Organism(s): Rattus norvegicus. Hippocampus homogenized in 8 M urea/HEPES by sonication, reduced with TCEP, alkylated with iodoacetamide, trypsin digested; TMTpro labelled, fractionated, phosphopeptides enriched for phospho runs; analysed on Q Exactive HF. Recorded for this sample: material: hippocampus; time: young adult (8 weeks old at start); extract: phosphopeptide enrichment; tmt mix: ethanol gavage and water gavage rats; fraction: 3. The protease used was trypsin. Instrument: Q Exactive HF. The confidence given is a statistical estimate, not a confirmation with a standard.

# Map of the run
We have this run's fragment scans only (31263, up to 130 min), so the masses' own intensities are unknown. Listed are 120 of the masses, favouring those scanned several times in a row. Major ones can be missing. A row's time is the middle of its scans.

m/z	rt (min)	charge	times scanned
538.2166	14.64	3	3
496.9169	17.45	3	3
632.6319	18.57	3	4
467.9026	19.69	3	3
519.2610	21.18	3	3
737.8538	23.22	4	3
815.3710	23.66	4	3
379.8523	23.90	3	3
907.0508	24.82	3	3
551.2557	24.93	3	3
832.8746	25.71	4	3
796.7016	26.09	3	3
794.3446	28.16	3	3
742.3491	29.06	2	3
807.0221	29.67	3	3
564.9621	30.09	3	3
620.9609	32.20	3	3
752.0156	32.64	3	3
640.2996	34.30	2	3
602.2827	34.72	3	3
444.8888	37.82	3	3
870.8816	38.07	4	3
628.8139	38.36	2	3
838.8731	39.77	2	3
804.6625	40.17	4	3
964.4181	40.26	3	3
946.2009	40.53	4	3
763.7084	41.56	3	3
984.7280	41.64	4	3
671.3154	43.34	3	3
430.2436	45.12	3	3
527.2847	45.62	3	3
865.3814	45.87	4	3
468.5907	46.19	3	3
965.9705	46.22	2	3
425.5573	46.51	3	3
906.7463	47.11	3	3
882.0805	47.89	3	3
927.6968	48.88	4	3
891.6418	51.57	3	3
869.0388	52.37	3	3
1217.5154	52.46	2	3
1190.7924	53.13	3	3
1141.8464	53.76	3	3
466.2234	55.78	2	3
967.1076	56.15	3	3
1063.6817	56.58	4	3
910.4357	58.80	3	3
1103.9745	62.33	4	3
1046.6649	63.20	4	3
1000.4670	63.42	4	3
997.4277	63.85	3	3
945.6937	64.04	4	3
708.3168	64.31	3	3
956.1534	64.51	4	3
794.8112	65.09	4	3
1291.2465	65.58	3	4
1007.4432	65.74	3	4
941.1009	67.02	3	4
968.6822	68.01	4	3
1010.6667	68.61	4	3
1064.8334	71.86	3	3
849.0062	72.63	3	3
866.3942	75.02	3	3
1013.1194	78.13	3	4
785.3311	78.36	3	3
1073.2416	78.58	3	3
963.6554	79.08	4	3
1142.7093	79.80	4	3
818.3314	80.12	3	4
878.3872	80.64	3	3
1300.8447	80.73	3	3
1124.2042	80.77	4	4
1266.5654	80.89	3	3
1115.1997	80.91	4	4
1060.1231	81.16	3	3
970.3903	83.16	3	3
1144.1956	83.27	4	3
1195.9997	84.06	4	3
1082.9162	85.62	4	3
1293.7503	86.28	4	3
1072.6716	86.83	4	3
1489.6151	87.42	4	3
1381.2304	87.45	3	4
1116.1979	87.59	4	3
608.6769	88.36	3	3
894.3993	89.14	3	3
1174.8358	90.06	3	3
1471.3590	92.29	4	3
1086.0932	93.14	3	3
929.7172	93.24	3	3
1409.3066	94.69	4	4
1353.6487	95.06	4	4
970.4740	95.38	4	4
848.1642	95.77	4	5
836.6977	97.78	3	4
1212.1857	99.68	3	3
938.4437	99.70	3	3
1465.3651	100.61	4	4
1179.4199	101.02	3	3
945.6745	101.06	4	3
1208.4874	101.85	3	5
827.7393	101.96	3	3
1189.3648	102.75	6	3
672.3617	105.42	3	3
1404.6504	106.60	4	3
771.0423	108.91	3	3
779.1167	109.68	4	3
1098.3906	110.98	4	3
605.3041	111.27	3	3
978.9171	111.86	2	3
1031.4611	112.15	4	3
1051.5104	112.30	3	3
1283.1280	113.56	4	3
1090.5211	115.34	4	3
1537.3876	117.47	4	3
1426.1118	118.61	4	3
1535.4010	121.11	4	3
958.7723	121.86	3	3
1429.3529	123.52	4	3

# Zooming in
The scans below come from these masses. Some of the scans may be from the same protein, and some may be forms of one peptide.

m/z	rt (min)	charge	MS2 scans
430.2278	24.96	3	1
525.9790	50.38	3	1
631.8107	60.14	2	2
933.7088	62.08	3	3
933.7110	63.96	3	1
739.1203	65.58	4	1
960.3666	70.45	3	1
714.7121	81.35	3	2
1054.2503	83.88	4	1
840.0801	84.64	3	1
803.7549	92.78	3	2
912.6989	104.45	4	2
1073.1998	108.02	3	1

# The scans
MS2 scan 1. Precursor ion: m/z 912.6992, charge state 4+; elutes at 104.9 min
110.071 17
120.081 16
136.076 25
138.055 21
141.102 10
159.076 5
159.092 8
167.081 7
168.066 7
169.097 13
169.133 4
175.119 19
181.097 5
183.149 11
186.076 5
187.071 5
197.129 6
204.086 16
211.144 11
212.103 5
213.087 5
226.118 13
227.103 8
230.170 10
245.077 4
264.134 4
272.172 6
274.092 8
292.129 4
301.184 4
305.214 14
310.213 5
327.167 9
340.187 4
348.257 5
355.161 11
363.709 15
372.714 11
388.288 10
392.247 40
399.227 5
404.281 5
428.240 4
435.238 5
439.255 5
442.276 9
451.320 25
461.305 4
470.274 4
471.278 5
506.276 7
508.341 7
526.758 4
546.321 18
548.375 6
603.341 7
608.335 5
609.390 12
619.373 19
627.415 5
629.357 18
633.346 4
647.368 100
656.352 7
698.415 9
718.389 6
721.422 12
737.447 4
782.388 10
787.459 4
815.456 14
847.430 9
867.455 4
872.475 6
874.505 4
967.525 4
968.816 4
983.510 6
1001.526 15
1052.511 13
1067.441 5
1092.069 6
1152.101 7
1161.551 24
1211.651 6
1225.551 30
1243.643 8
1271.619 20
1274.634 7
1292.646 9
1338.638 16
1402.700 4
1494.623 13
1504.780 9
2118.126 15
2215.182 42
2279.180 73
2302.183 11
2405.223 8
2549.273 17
Proposed sequence: (tmtpro)-SPGTPAGEGSGS(ph)PPK(tmtpro)WQIGEQEFEALM(ox)R
Confidence: moderate, 80%
Not ruled out: (tmtpro)-SPGTPAGEGS(ph)GSPPK(tmtpro)WQIGEQEFEALM(ox)R [very low, 10%]
From: Alpha-adducin (Add1, Q63028)
Fragment assignments (best match): 175.119 y1 | 435.238 y3 | 506.276 y4 | 782.388 y6 | 1225.551 y10 | 1338.638 y11 | 2279.180 y16 | 392.247 b1 | 546.321 b3 | 647.368 b4 | 815.456 b6 | 872.475 b7 | 1001.526 b8 | 442.276 y4-CH4SO | 718.389 y6-CH4SO | 847.430 y7-CH4SO | 1161.551 y10-CH4SO | 1274.634 y11-CH4SO | 1402.700 y12-CH4SO | 2118.126 y15-CH4SO | 2215.182 y16-CH4SO | 2549.273 y20-H3PO4 | 629.357 b4-H2O | 983.510 b8-H2O | 1271.619 b12-H3PO4 | 2405.223 b18-H2O | 461.305 a2 | 619.373 a4 | 787.459 a6 | 226.118 internal PAG | 327.167 internal GTPA | 355.161 internal PAGE | 627.415 internal PPK(tmtpro) | 120.081 imm F | 159.092 imm W | 305.214 intact tag

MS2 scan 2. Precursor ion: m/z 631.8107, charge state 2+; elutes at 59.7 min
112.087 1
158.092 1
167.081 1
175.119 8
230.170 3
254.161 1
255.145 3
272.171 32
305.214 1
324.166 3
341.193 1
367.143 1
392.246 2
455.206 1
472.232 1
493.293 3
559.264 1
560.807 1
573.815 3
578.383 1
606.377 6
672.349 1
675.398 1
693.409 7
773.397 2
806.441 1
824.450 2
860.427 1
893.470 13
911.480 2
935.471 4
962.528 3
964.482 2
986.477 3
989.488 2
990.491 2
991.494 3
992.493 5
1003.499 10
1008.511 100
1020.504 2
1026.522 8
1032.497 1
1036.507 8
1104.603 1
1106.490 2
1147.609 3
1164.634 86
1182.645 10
Proposed sequence: (tmtpro)-STLSMS(ph)PR
Confidence: very high, 99%
From: Protein phosphatase 1 regulatory subunit 1A (Ppp1r1a, P19103)
Fragment assignments: 175.119 y1 | 272.171 y2 | 392.246 b1 | 493.293 b2 | 606.377 b3 | 693.409 b4 | 824.450 b5 | 158.092 y1-NH3 | 254.161 y2-H2O | 255.145 y2-NH3 | 341.193 y3-H3PO4 | 472.232 y4-H3PO4 | 559.264 y5-H3PO4 | 672.349 y6-H3PO4 | 773.397 y7-H3PO4 | 675.398 b4-H2O | 806.441 b5-H2O | 893.470 b6-H3PO4 | 578.383 a3 | 112.087 imm R-NH3 | 305.214 intact tag

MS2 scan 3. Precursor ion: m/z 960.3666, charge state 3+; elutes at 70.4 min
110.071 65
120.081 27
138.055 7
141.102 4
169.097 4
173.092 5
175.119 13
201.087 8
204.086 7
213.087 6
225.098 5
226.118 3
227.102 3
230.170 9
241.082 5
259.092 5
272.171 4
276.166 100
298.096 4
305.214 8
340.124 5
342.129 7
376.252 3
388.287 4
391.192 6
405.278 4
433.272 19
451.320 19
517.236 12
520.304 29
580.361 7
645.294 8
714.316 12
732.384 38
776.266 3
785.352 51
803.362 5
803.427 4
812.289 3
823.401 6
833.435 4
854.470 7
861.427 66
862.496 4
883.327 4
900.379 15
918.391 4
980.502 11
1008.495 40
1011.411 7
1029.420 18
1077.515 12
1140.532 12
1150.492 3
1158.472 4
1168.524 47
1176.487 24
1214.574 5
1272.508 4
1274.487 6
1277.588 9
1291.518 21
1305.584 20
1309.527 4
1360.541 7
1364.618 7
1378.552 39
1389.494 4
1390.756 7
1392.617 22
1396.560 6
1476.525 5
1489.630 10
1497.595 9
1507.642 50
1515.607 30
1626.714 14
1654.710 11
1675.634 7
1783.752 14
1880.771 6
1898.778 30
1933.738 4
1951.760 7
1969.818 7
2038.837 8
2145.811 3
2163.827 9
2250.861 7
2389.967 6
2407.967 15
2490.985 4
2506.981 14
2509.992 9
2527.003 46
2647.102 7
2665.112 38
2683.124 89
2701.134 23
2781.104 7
Proposed sequence: (tmtpro)-QSPDEFC(cam)HSDFEDAS(ph)QGS(ph)DTR
Confidence: very high, 99%
From: Potassium channel tetramerization domain containing 16 (Kctd16, A0ABK0M5I7)
Fragment assignments: 175.119 y1 | 276.166 y2 | 391.192 y3 | 433.272 b1 | 520.304 b2 | 732.384 b4 | 861.427 b5 | 1008.495 b6 | 1168.524 b7 | 1305.584 b8 | 1392.617 b9 | 1507.642 b10 | 1654.710 b11 | 1783.752 b12 | 1898.778 b13 | 1969.818 b14 | 517.236 y5-H3PO4 | 645.294 y6-H3PO4 | 812.289 y7-H3PO4 | 883.327 y8-H3PO4 | 1389.494 y12-H3PO4 | 1476.525 y13-H3PO4 | 1489.630 b10-H2O | 1880.771 b13-H2O | 2038.837 b15-H3PO4 | 405.278 a1 | 833.435 a5 | 980.502 a6 | 1140.532 a7 | 1277.588 a8 | 1364.618 a9 | 1626.714 a11 | 213.087 internal PD | 225.098 internal HS | 298.096 internal C(cam)H | 340.124 internal HSD | 342.129 internal PDE | 110.071 imm H | 120.081 imm F | 305.214 intact tag

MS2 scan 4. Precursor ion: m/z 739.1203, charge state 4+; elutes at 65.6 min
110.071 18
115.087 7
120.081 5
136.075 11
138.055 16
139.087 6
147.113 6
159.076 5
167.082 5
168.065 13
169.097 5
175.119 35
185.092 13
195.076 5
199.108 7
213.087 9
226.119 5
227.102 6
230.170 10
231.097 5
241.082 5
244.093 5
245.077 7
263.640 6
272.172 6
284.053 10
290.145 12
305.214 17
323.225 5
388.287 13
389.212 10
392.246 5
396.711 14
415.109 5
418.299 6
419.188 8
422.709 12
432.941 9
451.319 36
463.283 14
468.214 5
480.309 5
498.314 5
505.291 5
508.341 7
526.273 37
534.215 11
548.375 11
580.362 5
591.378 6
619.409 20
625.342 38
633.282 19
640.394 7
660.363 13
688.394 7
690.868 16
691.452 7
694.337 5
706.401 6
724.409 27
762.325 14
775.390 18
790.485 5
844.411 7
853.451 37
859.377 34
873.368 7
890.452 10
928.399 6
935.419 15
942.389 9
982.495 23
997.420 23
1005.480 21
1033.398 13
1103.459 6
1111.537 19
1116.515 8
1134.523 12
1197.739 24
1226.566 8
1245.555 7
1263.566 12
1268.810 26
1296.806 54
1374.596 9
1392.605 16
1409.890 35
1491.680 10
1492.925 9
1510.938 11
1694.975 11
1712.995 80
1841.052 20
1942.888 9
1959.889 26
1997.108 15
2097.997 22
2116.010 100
Proposed sequence: (tmtpro)-RRPTPATLVLTSDQSS(ph)PEVDEDR
Confidence: moderate, 65%
Not ruled out: (tmtpro)-RRPTPATLVLTS(ph)DQSSPEVDEDR [very low, 15%]; (tmtpro)-RRPTPATLVLTSDQS(ph)SPEVDEDR [very low, 10%]
From: Protein phosphatase 1 regulatory subunit 1A (Ppp1r1a, P19103)
Fragment assignments (best match): 175.119 y1 | 290.145 y2 | 419.188 y3 | 534.215 y4 | 633.282 y5 | 762.325 y6 | 859.377 y7 | 1197.739 b8 | 1296.806 b9 | 432.941 b9^3 | 1409.890 b10 | 1510.938 b11 | 1712.995 b13 | 1841.052 b14 | 928.399 y8-H3PO4 | 640.394 b9-NH3^2 | 1492.925 b11-H2O | 790.485 b12-H2O^2 | 1694.975 b13-H2O | 1997.108 b16-H3PO4 | 1268.810 a9 | 305.214 intact tag

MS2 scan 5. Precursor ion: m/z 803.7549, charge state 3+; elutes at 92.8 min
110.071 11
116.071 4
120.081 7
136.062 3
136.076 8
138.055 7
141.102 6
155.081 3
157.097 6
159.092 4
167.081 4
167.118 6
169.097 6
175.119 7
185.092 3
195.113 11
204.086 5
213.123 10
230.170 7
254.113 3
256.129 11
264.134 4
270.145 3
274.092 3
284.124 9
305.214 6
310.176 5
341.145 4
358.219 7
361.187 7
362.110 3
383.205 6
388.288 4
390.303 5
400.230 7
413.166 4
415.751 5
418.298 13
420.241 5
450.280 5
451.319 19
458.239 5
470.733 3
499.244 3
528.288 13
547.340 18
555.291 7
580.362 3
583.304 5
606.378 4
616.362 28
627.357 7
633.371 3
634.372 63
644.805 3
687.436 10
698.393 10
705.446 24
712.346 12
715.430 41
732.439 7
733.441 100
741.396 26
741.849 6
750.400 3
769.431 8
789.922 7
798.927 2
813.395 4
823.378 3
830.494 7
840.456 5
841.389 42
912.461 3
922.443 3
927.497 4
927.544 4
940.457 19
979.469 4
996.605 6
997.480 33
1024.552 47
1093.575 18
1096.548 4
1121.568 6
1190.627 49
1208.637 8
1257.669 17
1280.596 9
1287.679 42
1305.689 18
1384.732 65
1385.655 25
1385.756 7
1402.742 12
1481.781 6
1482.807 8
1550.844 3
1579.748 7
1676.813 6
Proposed sequence: (tmtpro)-LESVPPPPPS(ph)PSAAAVGAPGAR
Confidence: very high, 99%
From: Arf-GAP with GTPase, ANK repeat and PH domain-containing protein 2 (Agap2, Q8CGU4)
Fragment assignments: 175.119 y1 | 400.230 y4 | 528.288 y6 | 627.357 y7 | 698.393 y8 | 769.431 y9 | 927.497 y11 | 1024.552 y12 | 644.805 y14^2 | 1385.655 y15 | 1579.748 y17 | 1676.813 y18 | 418.298 b1 | 547.340 b2 | 634.372 b3 | 733.441 b4 | 830.494 b5 | 927.544 b6 | 383.205 y4-NH3 | 1093.575 y13-H3PO4 | 1190.627 y14-H3PO4 | 1287.679 y15-H3PO4 | 1384.732 y16-H3PO4 | 1481.781 y17-H3PO4 | 741.396 y17-H3PO4^2 | 789.922 y18-H3PO4^2 | 616.362 b3-H2O | 715.430 b4-H2O | 390.303 a1 | 606.378 a3 | 705.446 a4 | 141.102 internal AP-CO | 155.081 internal PG | 157.097 internal VG | 167.081 internal PS-H2O | 167.118 internal PP-CO | 169.097 internal AP | 185.092 internal PS | 195.113 internal PP | 256.129 internal PSA | 362.110 internal PPS(ph) | 305.214 intact tag

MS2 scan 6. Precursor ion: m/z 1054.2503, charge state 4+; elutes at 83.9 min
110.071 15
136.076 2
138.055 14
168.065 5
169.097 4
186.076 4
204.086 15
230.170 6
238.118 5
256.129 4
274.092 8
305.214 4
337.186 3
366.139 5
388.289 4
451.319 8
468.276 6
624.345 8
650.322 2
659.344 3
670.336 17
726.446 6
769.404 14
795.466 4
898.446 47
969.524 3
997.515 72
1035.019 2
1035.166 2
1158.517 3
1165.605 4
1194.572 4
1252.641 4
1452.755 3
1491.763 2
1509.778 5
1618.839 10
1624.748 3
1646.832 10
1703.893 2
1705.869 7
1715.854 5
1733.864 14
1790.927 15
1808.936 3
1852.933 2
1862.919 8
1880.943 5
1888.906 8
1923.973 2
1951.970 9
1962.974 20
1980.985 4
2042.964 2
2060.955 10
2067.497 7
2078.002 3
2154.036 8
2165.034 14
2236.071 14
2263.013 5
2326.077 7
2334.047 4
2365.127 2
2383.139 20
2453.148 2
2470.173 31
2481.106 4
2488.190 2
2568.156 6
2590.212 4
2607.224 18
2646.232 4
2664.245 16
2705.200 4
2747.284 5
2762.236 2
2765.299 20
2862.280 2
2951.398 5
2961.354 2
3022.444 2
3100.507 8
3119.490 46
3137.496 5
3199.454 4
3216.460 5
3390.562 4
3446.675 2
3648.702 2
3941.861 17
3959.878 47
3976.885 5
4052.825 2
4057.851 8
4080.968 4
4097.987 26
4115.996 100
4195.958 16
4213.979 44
Proposed sequence: (tmtpro)-YSDVEVPASVTGHSFASDGDSGTC(cam)SPLRHS(ph)FQK(tmtpro)
Confidence: high, 85%
Not ruled out: (tmtpro)-YSDVEVPASVTGHSFASDGDSGTC(cam)S(ph)PLRHSFQK(tmtpro) [very low, 10%]
From: Alpha-adducin (Add1, Q63028)
Fragment assignments (best match): 451.319 y1 | 726.446 y3 | 1888.906 y13 | 2060.955 y15 | 2263.013 y17 | 2334.047 y18 | 2481.106 y19 | 2568.156 y20 | 2705.200 y21 | 2762.236 y22 | 468.276 b1 | 670.336 b3 | 769.404 b4 | 898.446 b5 | 997.515 b6 | 1165.605 b8 | 1252.641 b9 | 1452.755 b11 | 1509.778 b12 | 1646.832 b13 | 1733.864 b14 | 1880.943 b15 | 1951.970 b16 | 2154.036 b18 | 2326.077 b20 | 795.466 y4-H3PO4 | 1703.893 y12-H3PO4 | 1790.927 y13-H3PO4 | 1962.974 y15-H3PO4 | 2078.002 y16-H3PO4 | 2165.034 y17-H3PO4 | 2236.071 y18-H3PO4 | 1158.517 y18-H2O^2 | 2383.139 y19-H3PO4 | 2607.224 y21-H3PO4 | 2664.245 y22-H3PO4 | 2765.299 y23-H3PO4 | 2951.398 y25-H3PO4 | 3022.444 y26-H3PO4 | 3119.490 y27-H3PO4 | 3199.454 y27-H2O | 3446.675 y30-H3PO4 | 3648.702 y32-H3PO4 | 1491.763 b12-H2O | 1715.854 b14-H2O | 1862.919 b15-H2O | 3390.562 b30-H3PO4 | 969.524 a6 | 1618.839 a13 | 1705.869 a14 | 1852.933 a15 | 1923.973 a16 | 4213.979 parent | 169.097 internal PA | 238.118 internal PAS-H2O | 256.129 internal PAS | 110.071 imm H | 136.076 imm Y | 305.214 intact tag

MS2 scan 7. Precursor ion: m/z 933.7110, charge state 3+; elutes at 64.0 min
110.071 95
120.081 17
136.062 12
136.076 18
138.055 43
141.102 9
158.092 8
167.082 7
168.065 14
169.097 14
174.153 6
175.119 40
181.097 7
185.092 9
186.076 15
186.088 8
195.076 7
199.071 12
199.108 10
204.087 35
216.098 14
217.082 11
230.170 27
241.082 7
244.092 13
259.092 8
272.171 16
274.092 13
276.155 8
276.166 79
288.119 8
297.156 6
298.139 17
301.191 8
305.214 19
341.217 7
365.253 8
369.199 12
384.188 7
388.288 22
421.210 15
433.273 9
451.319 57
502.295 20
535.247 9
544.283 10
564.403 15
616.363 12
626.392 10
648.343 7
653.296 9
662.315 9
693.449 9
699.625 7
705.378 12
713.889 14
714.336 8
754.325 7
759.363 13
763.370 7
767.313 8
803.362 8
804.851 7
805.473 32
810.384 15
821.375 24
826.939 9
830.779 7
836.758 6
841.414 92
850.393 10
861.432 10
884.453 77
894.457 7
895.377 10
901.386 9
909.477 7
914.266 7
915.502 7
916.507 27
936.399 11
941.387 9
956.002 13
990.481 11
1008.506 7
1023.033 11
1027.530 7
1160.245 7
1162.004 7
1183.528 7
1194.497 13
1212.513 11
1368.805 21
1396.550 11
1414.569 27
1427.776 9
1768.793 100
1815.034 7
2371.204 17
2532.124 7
Compared with scan 3, the neutral mass is about 79.97 Da lighter. Recurring here: that scan's b1, b5, y1 and y2.
Proposed sequence: (tmtpro)-QSPDEFC(cam)HS(ph)DFEDASQGSDTR
Confidence: moderate, 65%
Not ruled out: (tmtpro)-QS(ph)PDEFC(cam)HSDFEDASQGSDTR [very low, 30%]
From: Potassium channel tetramerization domain containing 16 (Kctd16, A0ABK0M5I7)
Fragment assignments (best match): 175.119 y1 | 276.166 y2 | 535.247 y5 | 821.375 y8 | 936.399 y9 | 1212.513 y11 | 433.273 b1 | 861.432 b5 | 653.296 b8^2 | 158.092 y1-NH3 | 803.362 y8-H2O | 1194.497 y11-H2O | 1396.550 y13-H3PO4 | 767.313 y14-H3PO4^2 | 502.295 b2-H2O | 990.481 b6-H2O | 110.071 imm H | 120.081 imm F | 305.214 intact tag

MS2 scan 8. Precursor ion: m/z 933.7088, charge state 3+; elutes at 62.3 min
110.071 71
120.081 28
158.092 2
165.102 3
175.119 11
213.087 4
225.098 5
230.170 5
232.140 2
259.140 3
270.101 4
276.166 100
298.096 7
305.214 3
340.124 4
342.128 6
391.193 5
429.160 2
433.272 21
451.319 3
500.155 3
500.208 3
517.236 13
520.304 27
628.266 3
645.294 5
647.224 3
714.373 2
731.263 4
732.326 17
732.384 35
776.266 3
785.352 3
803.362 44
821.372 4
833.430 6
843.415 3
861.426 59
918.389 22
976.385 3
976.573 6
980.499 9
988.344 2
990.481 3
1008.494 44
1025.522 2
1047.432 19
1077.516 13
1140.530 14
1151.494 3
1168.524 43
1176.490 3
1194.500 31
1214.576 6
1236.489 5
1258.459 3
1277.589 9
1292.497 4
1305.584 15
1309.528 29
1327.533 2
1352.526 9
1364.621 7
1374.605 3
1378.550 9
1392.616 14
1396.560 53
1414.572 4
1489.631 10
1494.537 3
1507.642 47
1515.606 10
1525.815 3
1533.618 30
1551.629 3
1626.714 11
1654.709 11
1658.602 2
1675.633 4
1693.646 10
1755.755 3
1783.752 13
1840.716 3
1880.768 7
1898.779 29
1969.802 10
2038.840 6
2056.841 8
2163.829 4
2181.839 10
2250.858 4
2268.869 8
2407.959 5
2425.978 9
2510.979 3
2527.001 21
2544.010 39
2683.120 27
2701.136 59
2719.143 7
Against scan 3, the neutral mass is about 79.97 Da lighter. The peaks in common include that scan's b10, b11, b12, b13, b14, y1, y2 and y3.
Proposed sequence: (tmtpro)-QSPDEFC(cam)HSDFEDASQGS(ph)DTR
Confidence: very high, 98%
From: Potassium channel tetramerization domain containing 16 (Kctd16, A0ABK0M5I7)
Fragment assignments: 175.119 y1 | 276.166 y2 | 391.193 y3 | 1494.537 y13 | 433.272 b1 | 520.304 b2 | 732.384 b4 | 861.426 b5 | 1008.494 b6 | 1168.524 b7 | 1305.584 b8 | 1392.616 b9 | 1507.642 b10 | 1654.709 b11 | 1783.752 b12 | 1898.779 b13 | 1969.802 b14 | 2056.841 b15 | 158.092 y1-NH3 | 259.140 y2-NH3 | 517.236 y5-H3PO4 | 645.294 y6-H3PO4 | 732.326 y7-H3PO4 | 803.362 y8-H3PO4 | 918.389 y9-H3PO4 | 1047.432 y10-H3PO4 | 1194.500 y11-H3PO4 | 1309.528 y12-H3PO4 | 1396.560 y13-H3PO4 | 1533.618 y14-H3PO4 | 1693.646 y15-H3PO4 | 1840.716 y16-H3PO4 | 2181.839 y19-H3PO4 | 2268.869 y20-H3PO4 | 714.373 b4-H2O | 843.415 b5-H2O | 990.481 b6-H2O | 1151.494 b7-NH3 | 1374.605 b9-H2O | 1489.631 b10-H2O | 1880.768 b13-H2O | 2038.840 b15-H2O | 2425.978 b19-H3PO4 | 833.430 a5 | 980.499 a6 | 1140.530 a7 | 1277.589 a8 | 1364.621 a9 | 1626.714 a11 | 1755.755 a12 | 213.087 internal PD | 225.098 internal HS | 270.101 internal C(cam)H-CO | 298.096 internal C(cam)H | 340.124 internal HSD | 342.128 internal PDE | 429.160 internal SPDE | 500.155 internal C(cam)HSD | 110.071 imm H | 120.081 imm F | 305.214 intact tag

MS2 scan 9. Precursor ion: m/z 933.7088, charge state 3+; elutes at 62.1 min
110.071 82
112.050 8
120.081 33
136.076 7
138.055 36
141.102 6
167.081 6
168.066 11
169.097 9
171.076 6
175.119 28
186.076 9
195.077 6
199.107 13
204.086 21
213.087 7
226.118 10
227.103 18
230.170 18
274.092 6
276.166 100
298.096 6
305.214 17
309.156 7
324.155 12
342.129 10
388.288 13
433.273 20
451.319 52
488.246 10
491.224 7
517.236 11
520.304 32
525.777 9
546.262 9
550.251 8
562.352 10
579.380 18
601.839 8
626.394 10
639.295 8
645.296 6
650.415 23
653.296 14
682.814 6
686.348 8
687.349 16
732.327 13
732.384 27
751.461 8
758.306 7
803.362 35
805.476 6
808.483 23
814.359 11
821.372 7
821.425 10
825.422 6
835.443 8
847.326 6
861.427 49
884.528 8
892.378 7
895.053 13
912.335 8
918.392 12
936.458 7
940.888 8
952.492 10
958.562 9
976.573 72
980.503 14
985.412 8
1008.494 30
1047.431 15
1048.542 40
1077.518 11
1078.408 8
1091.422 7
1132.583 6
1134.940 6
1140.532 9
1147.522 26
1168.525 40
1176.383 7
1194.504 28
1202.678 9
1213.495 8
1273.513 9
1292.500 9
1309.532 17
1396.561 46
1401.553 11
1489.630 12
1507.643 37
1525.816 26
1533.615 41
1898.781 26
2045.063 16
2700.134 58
The same precursor as scan 8 and at about the same time. Shared peaks include that scan's b4, b5, b6, b7, b10, b13, y1 and y2.
Proposed sequence: (tmtpro)-QSPDEFC(cam)HSDFEDASQGS(ph)DTR
Confidence: high, 95%
From: Potassium channel tetramerization domain containing 16 (Kctd16, A0ABK0M5I7)
Fragment assignments: 175.119 y1 | 276.166 y2 | 433.273 b1 | 520.304 b2 | 732.384 b4 | 861.427 b5 | 1008.494 b6 | 1168.525 b7 | 653.296 b8^2 | 1507.643 b10 | 892.378 b12^2 | 1898.781 b13 | 985.412 b14^2 | 517.236 y5-H3PO4 | 645.296 y6-H3PO4 | 732.327 y7-H3PO4 | 803.362 y8-H3PO4 | 918.392 y9-H3PO4 | 1047.431 y10-H3PO4 | 1194.504 y11-H3PO4 | 1309.532 y12-H3PO4 | 1396.561 y13-H3PO4 | 1533.615 y14-H3PO4 | 847.326 y15-H3PO4^2 | 1091.422 y19-H3PO4^2 | 1134.940 y20-H3PO4^2 | 1489.630 b10-H2O | 940.888 b13-H2O^2 | 1213.495 b19-H3PO4^2 | 980.503 a6 | 1140.532 a7 | 213.087 internal PD | 298.096 internal C(cam)H | 342.129 internal PDE | 110.071 imm H | 120.081 imm F | 305.214 intact tag

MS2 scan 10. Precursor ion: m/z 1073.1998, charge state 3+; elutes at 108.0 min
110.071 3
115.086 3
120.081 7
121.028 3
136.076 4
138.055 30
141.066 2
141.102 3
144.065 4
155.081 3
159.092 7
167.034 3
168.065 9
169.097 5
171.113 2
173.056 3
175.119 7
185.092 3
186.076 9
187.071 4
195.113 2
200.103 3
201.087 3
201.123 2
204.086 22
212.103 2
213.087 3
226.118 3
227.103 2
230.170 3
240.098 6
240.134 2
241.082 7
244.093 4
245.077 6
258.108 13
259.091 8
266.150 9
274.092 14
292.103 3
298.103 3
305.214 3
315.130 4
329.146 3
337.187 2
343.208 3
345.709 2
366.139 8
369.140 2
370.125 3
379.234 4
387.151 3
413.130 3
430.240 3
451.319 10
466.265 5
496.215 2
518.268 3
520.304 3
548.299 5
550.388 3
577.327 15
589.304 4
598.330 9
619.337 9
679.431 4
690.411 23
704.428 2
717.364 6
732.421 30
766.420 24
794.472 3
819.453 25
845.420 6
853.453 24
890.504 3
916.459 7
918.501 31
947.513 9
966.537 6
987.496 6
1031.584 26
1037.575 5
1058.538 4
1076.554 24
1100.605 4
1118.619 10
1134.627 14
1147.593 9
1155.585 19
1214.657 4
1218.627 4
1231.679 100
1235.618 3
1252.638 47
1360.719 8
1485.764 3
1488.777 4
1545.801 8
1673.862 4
Proposed sequence: (tmtpro)-QDALWISTS(ph)SAGAGGAEPPALSPAPASPAR
Confidence: low, 45%
Not ruled out: (tmtpro)-QDALWISTSS(ph)AGAGGAEPPALSPAPASPAR [very low, 25%]; (tmtpro)-QDALWIST(ph)SSAGAGGAEPPALSPAPASPAR [very low, 20%]
From: Arf-GAP with GTPase, ANK repeat and PH domain-containing protein 2 (Agap2, Q8CGU4)
Fragment assignments (best match): 175.119 y1 | 343.208 y3 | 430.240 y4 | 598.330 y6 | 766.420 y8 | 853.453 y9 | 966.537 y10 | 1037.575 y11 | 1134.627 y12 | 1231.679 y13 | 1360.719 y14 | 1488.777 y16 | 1545.801 y17 | 1673.862 y19 | 548.299 b2 | 619.337 b3 | 732.421 b4 | 918.501 b5 | 1031.584 b6 | 1118.619 b7 | 1214.657 y13-NH3 | 1100.605 b7-H2O | 520.304 a2 | 704.428 a4 | 890.504 a5 | 141.102 internal PA-CO | 169.097 internal PA | 185.092 internal SP | 187.071 internal DA | 195.113 internal PP | 200.103 internal AGA | 201.087 internal AE | 201.123 internal IS | 227.103 internal EP | 240.098 internal GAE-H2O | 240.134 internal APA | 258.108 internal GAE | 266.150 internal PPA | 315.130 internal GGAE | 337.187 internal PAPA | 379.234 internal PPAL | 466.265 internal PPALS | 159.092 imm W | 305.214 intact tag

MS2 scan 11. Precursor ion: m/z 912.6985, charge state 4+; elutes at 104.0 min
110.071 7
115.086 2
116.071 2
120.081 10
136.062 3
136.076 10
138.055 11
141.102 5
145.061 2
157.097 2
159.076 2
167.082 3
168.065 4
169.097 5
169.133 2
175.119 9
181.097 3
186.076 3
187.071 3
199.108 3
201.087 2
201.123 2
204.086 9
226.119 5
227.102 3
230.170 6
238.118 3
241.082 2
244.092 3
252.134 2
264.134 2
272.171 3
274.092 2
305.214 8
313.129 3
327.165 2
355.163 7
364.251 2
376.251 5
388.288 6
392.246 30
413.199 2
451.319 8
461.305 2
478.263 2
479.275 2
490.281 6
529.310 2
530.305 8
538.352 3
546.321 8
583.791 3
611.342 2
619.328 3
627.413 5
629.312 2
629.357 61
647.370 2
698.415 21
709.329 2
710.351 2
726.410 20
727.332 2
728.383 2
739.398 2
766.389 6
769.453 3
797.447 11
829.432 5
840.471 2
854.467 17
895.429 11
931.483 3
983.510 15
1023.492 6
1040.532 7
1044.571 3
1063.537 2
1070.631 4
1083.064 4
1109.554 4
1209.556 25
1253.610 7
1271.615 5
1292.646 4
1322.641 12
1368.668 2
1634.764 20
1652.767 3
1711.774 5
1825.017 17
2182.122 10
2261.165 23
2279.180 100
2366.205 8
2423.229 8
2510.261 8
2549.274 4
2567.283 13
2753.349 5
Proposed sequence: (tmtpro)-SPGT(ph)PAGEGSGSPPK(tmtpro)W(ox)QIGEQEFEALMR
Confidence: very high, 99%
From: Alpha-adducin (Add1, Q63028)
Fragment assignments: 175.119 y1 | 490.281 y4 | 619.328 y5 | 766.389 y6 | 1023.492 y8 | 1209.556 y10 | 1322.641 y11 | 1652.767 y13 | 2182.122 y15 | 2279.180 y16 | 2366.205 y17 | 2423.229 y18 | 2510.261 y19 | 2567.283 y20 | 392.246 b1 | 546.321 b3 | 727.332 b4 | 895.429 b6 | 2753.349 b21 | 1634.764 y13-H2O | 1083.064 y15-NH3^2 | 2261.165 y16-H2O | 2549.274 y20-H2O | 629.357 b4-H3PO4 | 709.329 b4-H2O | 726.410 b5-H3PO4 | 797.447 b6-H3PO4 | 854.467 b7-H3PO4 | 983.510 b8-H3PO4 | 1040.532 b9-H3PO4 | 1271.615 b12-H3PO4 | 1368.668 b13-H3PO4 | 364.251 a1 | 461.305 a2 | 141.102 internal PA-CO | 145.061 internal GS | 159.076 internal GE-CO | 169.097 internal PA | 187.071 internal GE | 201.087 internal EA | 226.119 internal PAG | 244.092 internal GEG | 355.163 internal PAGE | 627.413 internal PPK(tmtpro) | 1070.631 internal PPK(tmtpro)W(ox)QI | 120.081 imm F | 305.214 intact tag

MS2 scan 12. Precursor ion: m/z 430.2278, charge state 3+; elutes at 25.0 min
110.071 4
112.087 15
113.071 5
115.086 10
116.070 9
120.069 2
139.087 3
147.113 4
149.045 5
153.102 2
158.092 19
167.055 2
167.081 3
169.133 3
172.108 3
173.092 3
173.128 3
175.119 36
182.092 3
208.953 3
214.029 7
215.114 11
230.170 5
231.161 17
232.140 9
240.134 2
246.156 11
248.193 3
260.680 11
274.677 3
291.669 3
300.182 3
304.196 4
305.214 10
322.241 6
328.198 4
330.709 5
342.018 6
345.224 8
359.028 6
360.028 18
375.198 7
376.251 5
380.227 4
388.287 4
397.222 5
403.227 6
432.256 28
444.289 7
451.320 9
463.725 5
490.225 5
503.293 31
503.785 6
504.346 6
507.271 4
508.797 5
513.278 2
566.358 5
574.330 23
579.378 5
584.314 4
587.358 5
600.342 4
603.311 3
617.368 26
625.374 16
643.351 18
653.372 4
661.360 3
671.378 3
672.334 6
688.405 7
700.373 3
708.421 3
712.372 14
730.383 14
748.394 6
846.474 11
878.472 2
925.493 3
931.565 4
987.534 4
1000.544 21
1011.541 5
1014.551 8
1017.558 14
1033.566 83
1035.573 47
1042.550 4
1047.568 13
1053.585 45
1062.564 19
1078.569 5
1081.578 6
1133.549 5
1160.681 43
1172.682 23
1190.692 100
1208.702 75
Proposed sequence: (tmtpro)-RSS(ph)AASLGR
Confidence: moderate, 80%
Not ruled out: (tmtpro)-RS(ph)SAASLGR [very low, 15%]
From: Arf-GAP with GTPase, ANK repeat and PH domain-containing protein 2 (Agap2, Q8CGU4)
Fragment assignments (best match): 175.119 y1 | 232.140 y2 | 345.224 y3 | 432.256 y4 | 503.293 y5 | 574.330 y6 | 231.161 b1^2 | 274.677 b2^2 | 158.092 y1-NH3 | 215.114 y2-NH3 | 328.198 y3-NH3 | 643.351 y7-H3PO4 | 730.383 y8-H3PO4 | 617.368 b3-H3PO4 | 688.405 b4-H3PO4 | 380.227 b5-H3PO4^2 | 846.474 b6-H3PO4 | 463.725 b6-H2O^2 | 508.797 b8-H3PO4^2 | 112.087 imm R-NH3 | 305.214 intact tag

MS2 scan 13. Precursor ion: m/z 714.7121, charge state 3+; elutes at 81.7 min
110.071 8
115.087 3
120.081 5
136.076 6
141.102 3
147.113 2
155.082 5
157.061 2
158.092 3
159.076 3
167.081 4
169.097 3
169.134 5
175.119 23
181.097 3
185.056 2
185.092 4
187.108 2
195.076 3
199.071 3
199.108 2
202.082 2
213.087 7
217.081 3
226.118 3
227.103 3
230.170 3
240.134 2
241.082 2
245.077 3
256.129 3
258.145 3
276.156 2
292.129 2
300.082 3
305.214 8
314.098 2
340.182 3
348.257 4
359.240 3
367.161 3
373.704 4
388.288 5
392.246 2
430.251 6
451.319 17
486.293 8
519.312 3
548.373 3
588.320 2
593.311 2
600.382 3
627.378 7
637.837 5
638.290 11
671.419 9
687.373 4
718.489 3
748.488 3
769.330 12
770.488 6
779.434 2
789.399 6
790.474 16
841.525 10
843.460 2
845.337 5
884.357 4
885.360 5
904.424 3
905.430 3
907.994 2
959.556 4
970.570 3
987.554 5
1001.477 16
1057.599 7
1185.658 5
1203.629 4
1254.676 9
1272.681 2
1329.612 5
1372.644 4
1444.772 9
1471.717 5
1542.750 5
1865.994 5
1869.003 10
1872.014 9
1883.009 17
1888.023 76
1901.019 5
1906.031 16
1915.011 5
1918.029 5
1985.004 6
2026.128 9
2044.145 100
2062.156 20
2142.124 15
Proposed sequence: (tmtpro)-LRTDS(ph)QSEAVAIQAIR
Confidence: very high, 99%
From: Arf-GAP with GTPase, ANK repeat and PH domain-containing protein 2 (Agap2, Q8CGU4)
Fragment assignments: 175.119 y1 | 359.240 y3 | 600.382 y5 | 671.419 y6 | 770.488 y7 | 841.525 y8 | 970.570 y9 | 1057.599 y10 | 1185.658 y11 | 790.474 b4 | 1372.644 b9 | 1471.717 b10 | 1542.750 b11 | 158.092 y1-NH3 | 1254.676 y12-H3PO4 | 430.251 b5-H3PO4^2 | 987.554 b6-H3PO4 | 1203.629 b8-H3PO4 | 637.837 b9-H3PO4^2 | 687.373 b10-H3PO4^2 | 1444.772 b11-H3PO4 | 779.434 b12-H3PO4^2 | 843.460 b13-H3PO4^2 | 2142.124 parent | 305.214 intact tag

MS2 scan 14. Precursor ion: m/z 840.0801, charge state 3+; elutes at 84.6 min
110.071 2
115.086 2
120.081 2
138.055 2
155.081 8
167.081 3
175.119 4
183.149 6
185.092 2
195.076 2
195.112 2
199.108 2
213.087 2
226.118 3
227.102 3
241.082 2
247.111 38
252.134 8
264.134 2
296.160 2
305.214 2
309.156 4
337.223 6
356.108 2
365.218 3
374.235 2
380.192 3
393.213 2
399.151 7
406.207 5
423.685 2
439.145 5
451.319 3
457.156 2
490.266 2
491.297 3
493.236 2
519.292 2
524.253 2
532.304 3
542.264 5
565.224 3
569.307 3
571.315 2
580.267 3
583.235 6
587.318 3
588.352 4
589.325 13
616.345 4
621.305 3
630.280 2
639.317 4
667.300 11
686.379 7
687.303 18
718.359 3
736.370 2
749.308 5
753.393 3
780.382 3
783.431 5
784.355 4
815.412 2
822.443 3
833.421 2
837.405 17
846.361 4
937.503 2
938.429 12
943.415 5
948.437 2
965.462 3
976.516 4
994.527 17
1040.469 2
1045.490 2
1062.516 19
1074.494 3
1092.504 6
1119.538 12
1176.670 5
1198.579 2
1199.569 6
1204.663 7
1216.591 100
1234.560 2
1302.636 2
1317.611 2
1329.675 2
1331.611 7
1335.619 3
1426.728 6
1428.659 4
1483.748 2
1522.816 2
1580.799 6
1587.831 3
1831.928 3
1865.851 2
Proposed sequence: (tmtpro)-S(ph)TGGPPGPGPLPGPQGLSSSSGSR
Confidence: high, 90%
Not ruled out: (tmtpro)-ST(ph)GGPPGPGPLPGPQGLSSSSGSR [very low, 10%]
From: Arf-GAP with GTPase, ANK repeat and PH domain-containing protein 2 (Agap2, Q8CGU4)
Fragment assignments (best match): 175.119 y1 | 406.207 y4 | 493.236 y5 | 580.267 y6 | 667.300 y7 | 780.382 y8 | 837.405 y9 | 965.462 y10 | 1062.516 y11 | 1119.538 y12 | 1216.591 y13 | 1329.675 y14 | 1426.728 y15 | 1483.748 y16 | 1580.799 y17 | 1831.928 y20 | 630.280 b3 | 687.303 b4 | 784.355 b5 | 938.429 b7 | 1092.504 b9 | 1302.636 b11 | 948.437 y10-NH3 | 1045.490 y11-NH3 | 1198.579 y13-H2O | 1199.569 y13-NH3 | 532.304 b3-H3PO4 | 589.325 b4-H3PO4 | 686.379 b5-H3PO4 | 783.431 b6-H3PO4 | 937.503 b8-H3PO4 | 994.527 b9-H3PO4 | 1074.494 b9-H2O | 1204.663 b11-H3PO4 | 155.081 internal GP | 195.112 internal PP | 226.118 internal PQ | 252.134 internal GPP | 309.156 internal GGPP | 365.218 internal PGPL | 380.192 internal PGPQ | 519.292 internal PGPGPL | 305.214 intact tag

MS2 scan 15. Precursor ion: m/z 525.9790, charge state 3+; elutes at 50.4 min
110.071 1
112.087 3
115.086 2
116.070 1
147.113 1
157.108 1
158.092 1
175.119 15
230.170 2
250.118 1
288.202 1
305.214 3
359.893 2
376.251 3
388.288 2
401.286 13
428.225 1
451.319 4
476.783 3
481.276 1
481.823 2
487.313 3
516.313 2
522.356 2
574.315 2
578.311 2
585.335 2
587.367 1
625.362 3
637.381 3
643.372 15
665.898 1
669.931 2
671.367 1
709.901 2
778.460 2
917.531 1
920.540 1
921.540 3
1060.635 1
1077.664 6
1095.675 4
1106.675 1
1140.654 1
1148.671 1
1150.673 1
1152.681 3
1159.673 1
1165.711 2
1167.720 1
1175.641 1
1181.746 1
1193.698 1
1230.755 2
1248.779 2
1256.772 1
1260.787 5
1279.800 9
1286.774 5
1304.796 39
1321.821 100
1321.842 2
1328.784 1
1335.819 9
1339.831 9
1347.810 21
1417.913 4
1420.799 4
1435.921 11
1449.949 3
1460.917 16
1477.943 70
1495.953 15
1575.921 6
Proposed sequence: (tmtpro)-RK(tmtpro)S(ph)DLLR
Confidence: high, 90%
From: Potassium channel tetramerization domain containing 16 (Kctd16, A0ABK0M5I7)
Fragment assignments: 175.119 y1 | 288.202 y2 | 401.286 y3 | 516.313 y4 | 1175.641 b4 | 157.108 y1-H2O | 158.092 y1-NH3 | 585.335 y5-H3PO4 | 481.823 b3-H3PO4^2 | 1077.664 b4-H3PO4 | 1575.921 parent | 112.087 imm R-NH3 | 305.214 intact tag

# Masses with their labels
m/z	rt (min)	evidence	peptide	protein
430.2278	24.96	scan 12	(tmtpro)-RSS(ph)AASLGR (site uncertain)	Agap2
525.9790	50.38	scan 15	(tmtpro)-RK(tmtpro)S(ph)DLLR	Kctd16
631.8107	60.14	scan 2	(tmtpro)-STLSMS(ph)PR	Ppp1r1a
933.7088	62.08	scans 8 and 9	(tmtpro)-QSPDEFC(cam)HSDFEDASQGS(ph)DTR	Kctd16
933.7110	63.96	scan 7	(tmtpro)-QSPDEFC(cam)HS(ph)DFEDASQGSDTR (site uncertain)	Kctd16
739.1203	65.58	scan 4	(tmtpro)-RRPTPATLVLTSDQSS(ph)PEVDEDR (site uncertain)	Ppp1r1a
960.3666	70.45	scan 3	(tmtpro)-QSPDEFC(cam)HSDFEDAS(ph)QGS(ph)DTR	Kctd16
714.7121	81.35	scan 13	(tmtpro)-LRTDS(ph)QSEAVAIQAIR	Agap2
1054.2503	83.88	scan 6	(tmtpro)-YSDVEVPASVTGHSFASDGDSGTC(cam)SPLRHS(ph)FQK(tmtpro) (site uncertain)	Add1
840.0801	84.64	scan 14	(tmtpro)-S(ph)TGGPPGPGPLPGPQGLSSSSGSR (site uncertain)	Agap2
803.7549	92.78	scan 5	(tmtpro)-LESVPPPPPS(ph)PSAAAVGAPGAR	Agap2
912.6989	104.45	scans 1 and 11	(tmtpro)-SPGT(ph)PAGEGSGSPPK(tmtpro)W(ox)QIGEQEFEALMR	Add1
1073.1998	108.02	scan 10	(tmtpro)-QDALWISTS(ph)SAGAGGAEPPALSPAPASPAR (site uncertain)	Agap2

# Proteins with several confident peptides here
- Scans 1, 6 and 11: 2 peptides of Alpha-adducin (Add1, Q63028). These scans cover residues 355-382 and 407-439 of its 735 residues.
- Scans 2 and 4: 2 peptides of Protein phosphatase 1 regulatory subunit 1A (Ppp1r1a, P19103). These scans cover residues 32-54 and 62-69 of its 171 residues.
- Scans 3, 7, 8, 9 and 15: 2 peptides of Potassium channel tetramerization domain containing 16 (Kctd16, A0ABK0M5I7). These scans cover residues 129-149 and 360-366 of its 427 residues.
- Scans 5, 10, 12, 13 and 14: 5 peptides of Arf-GAP with GTPase, ANK repeat and PH domain-containing protein 2 (Agap2, Q8CGU4). These scans cover residues 24-45, 73-102, 349-372, 917-932 and 1170-1178 of its 1186 residues.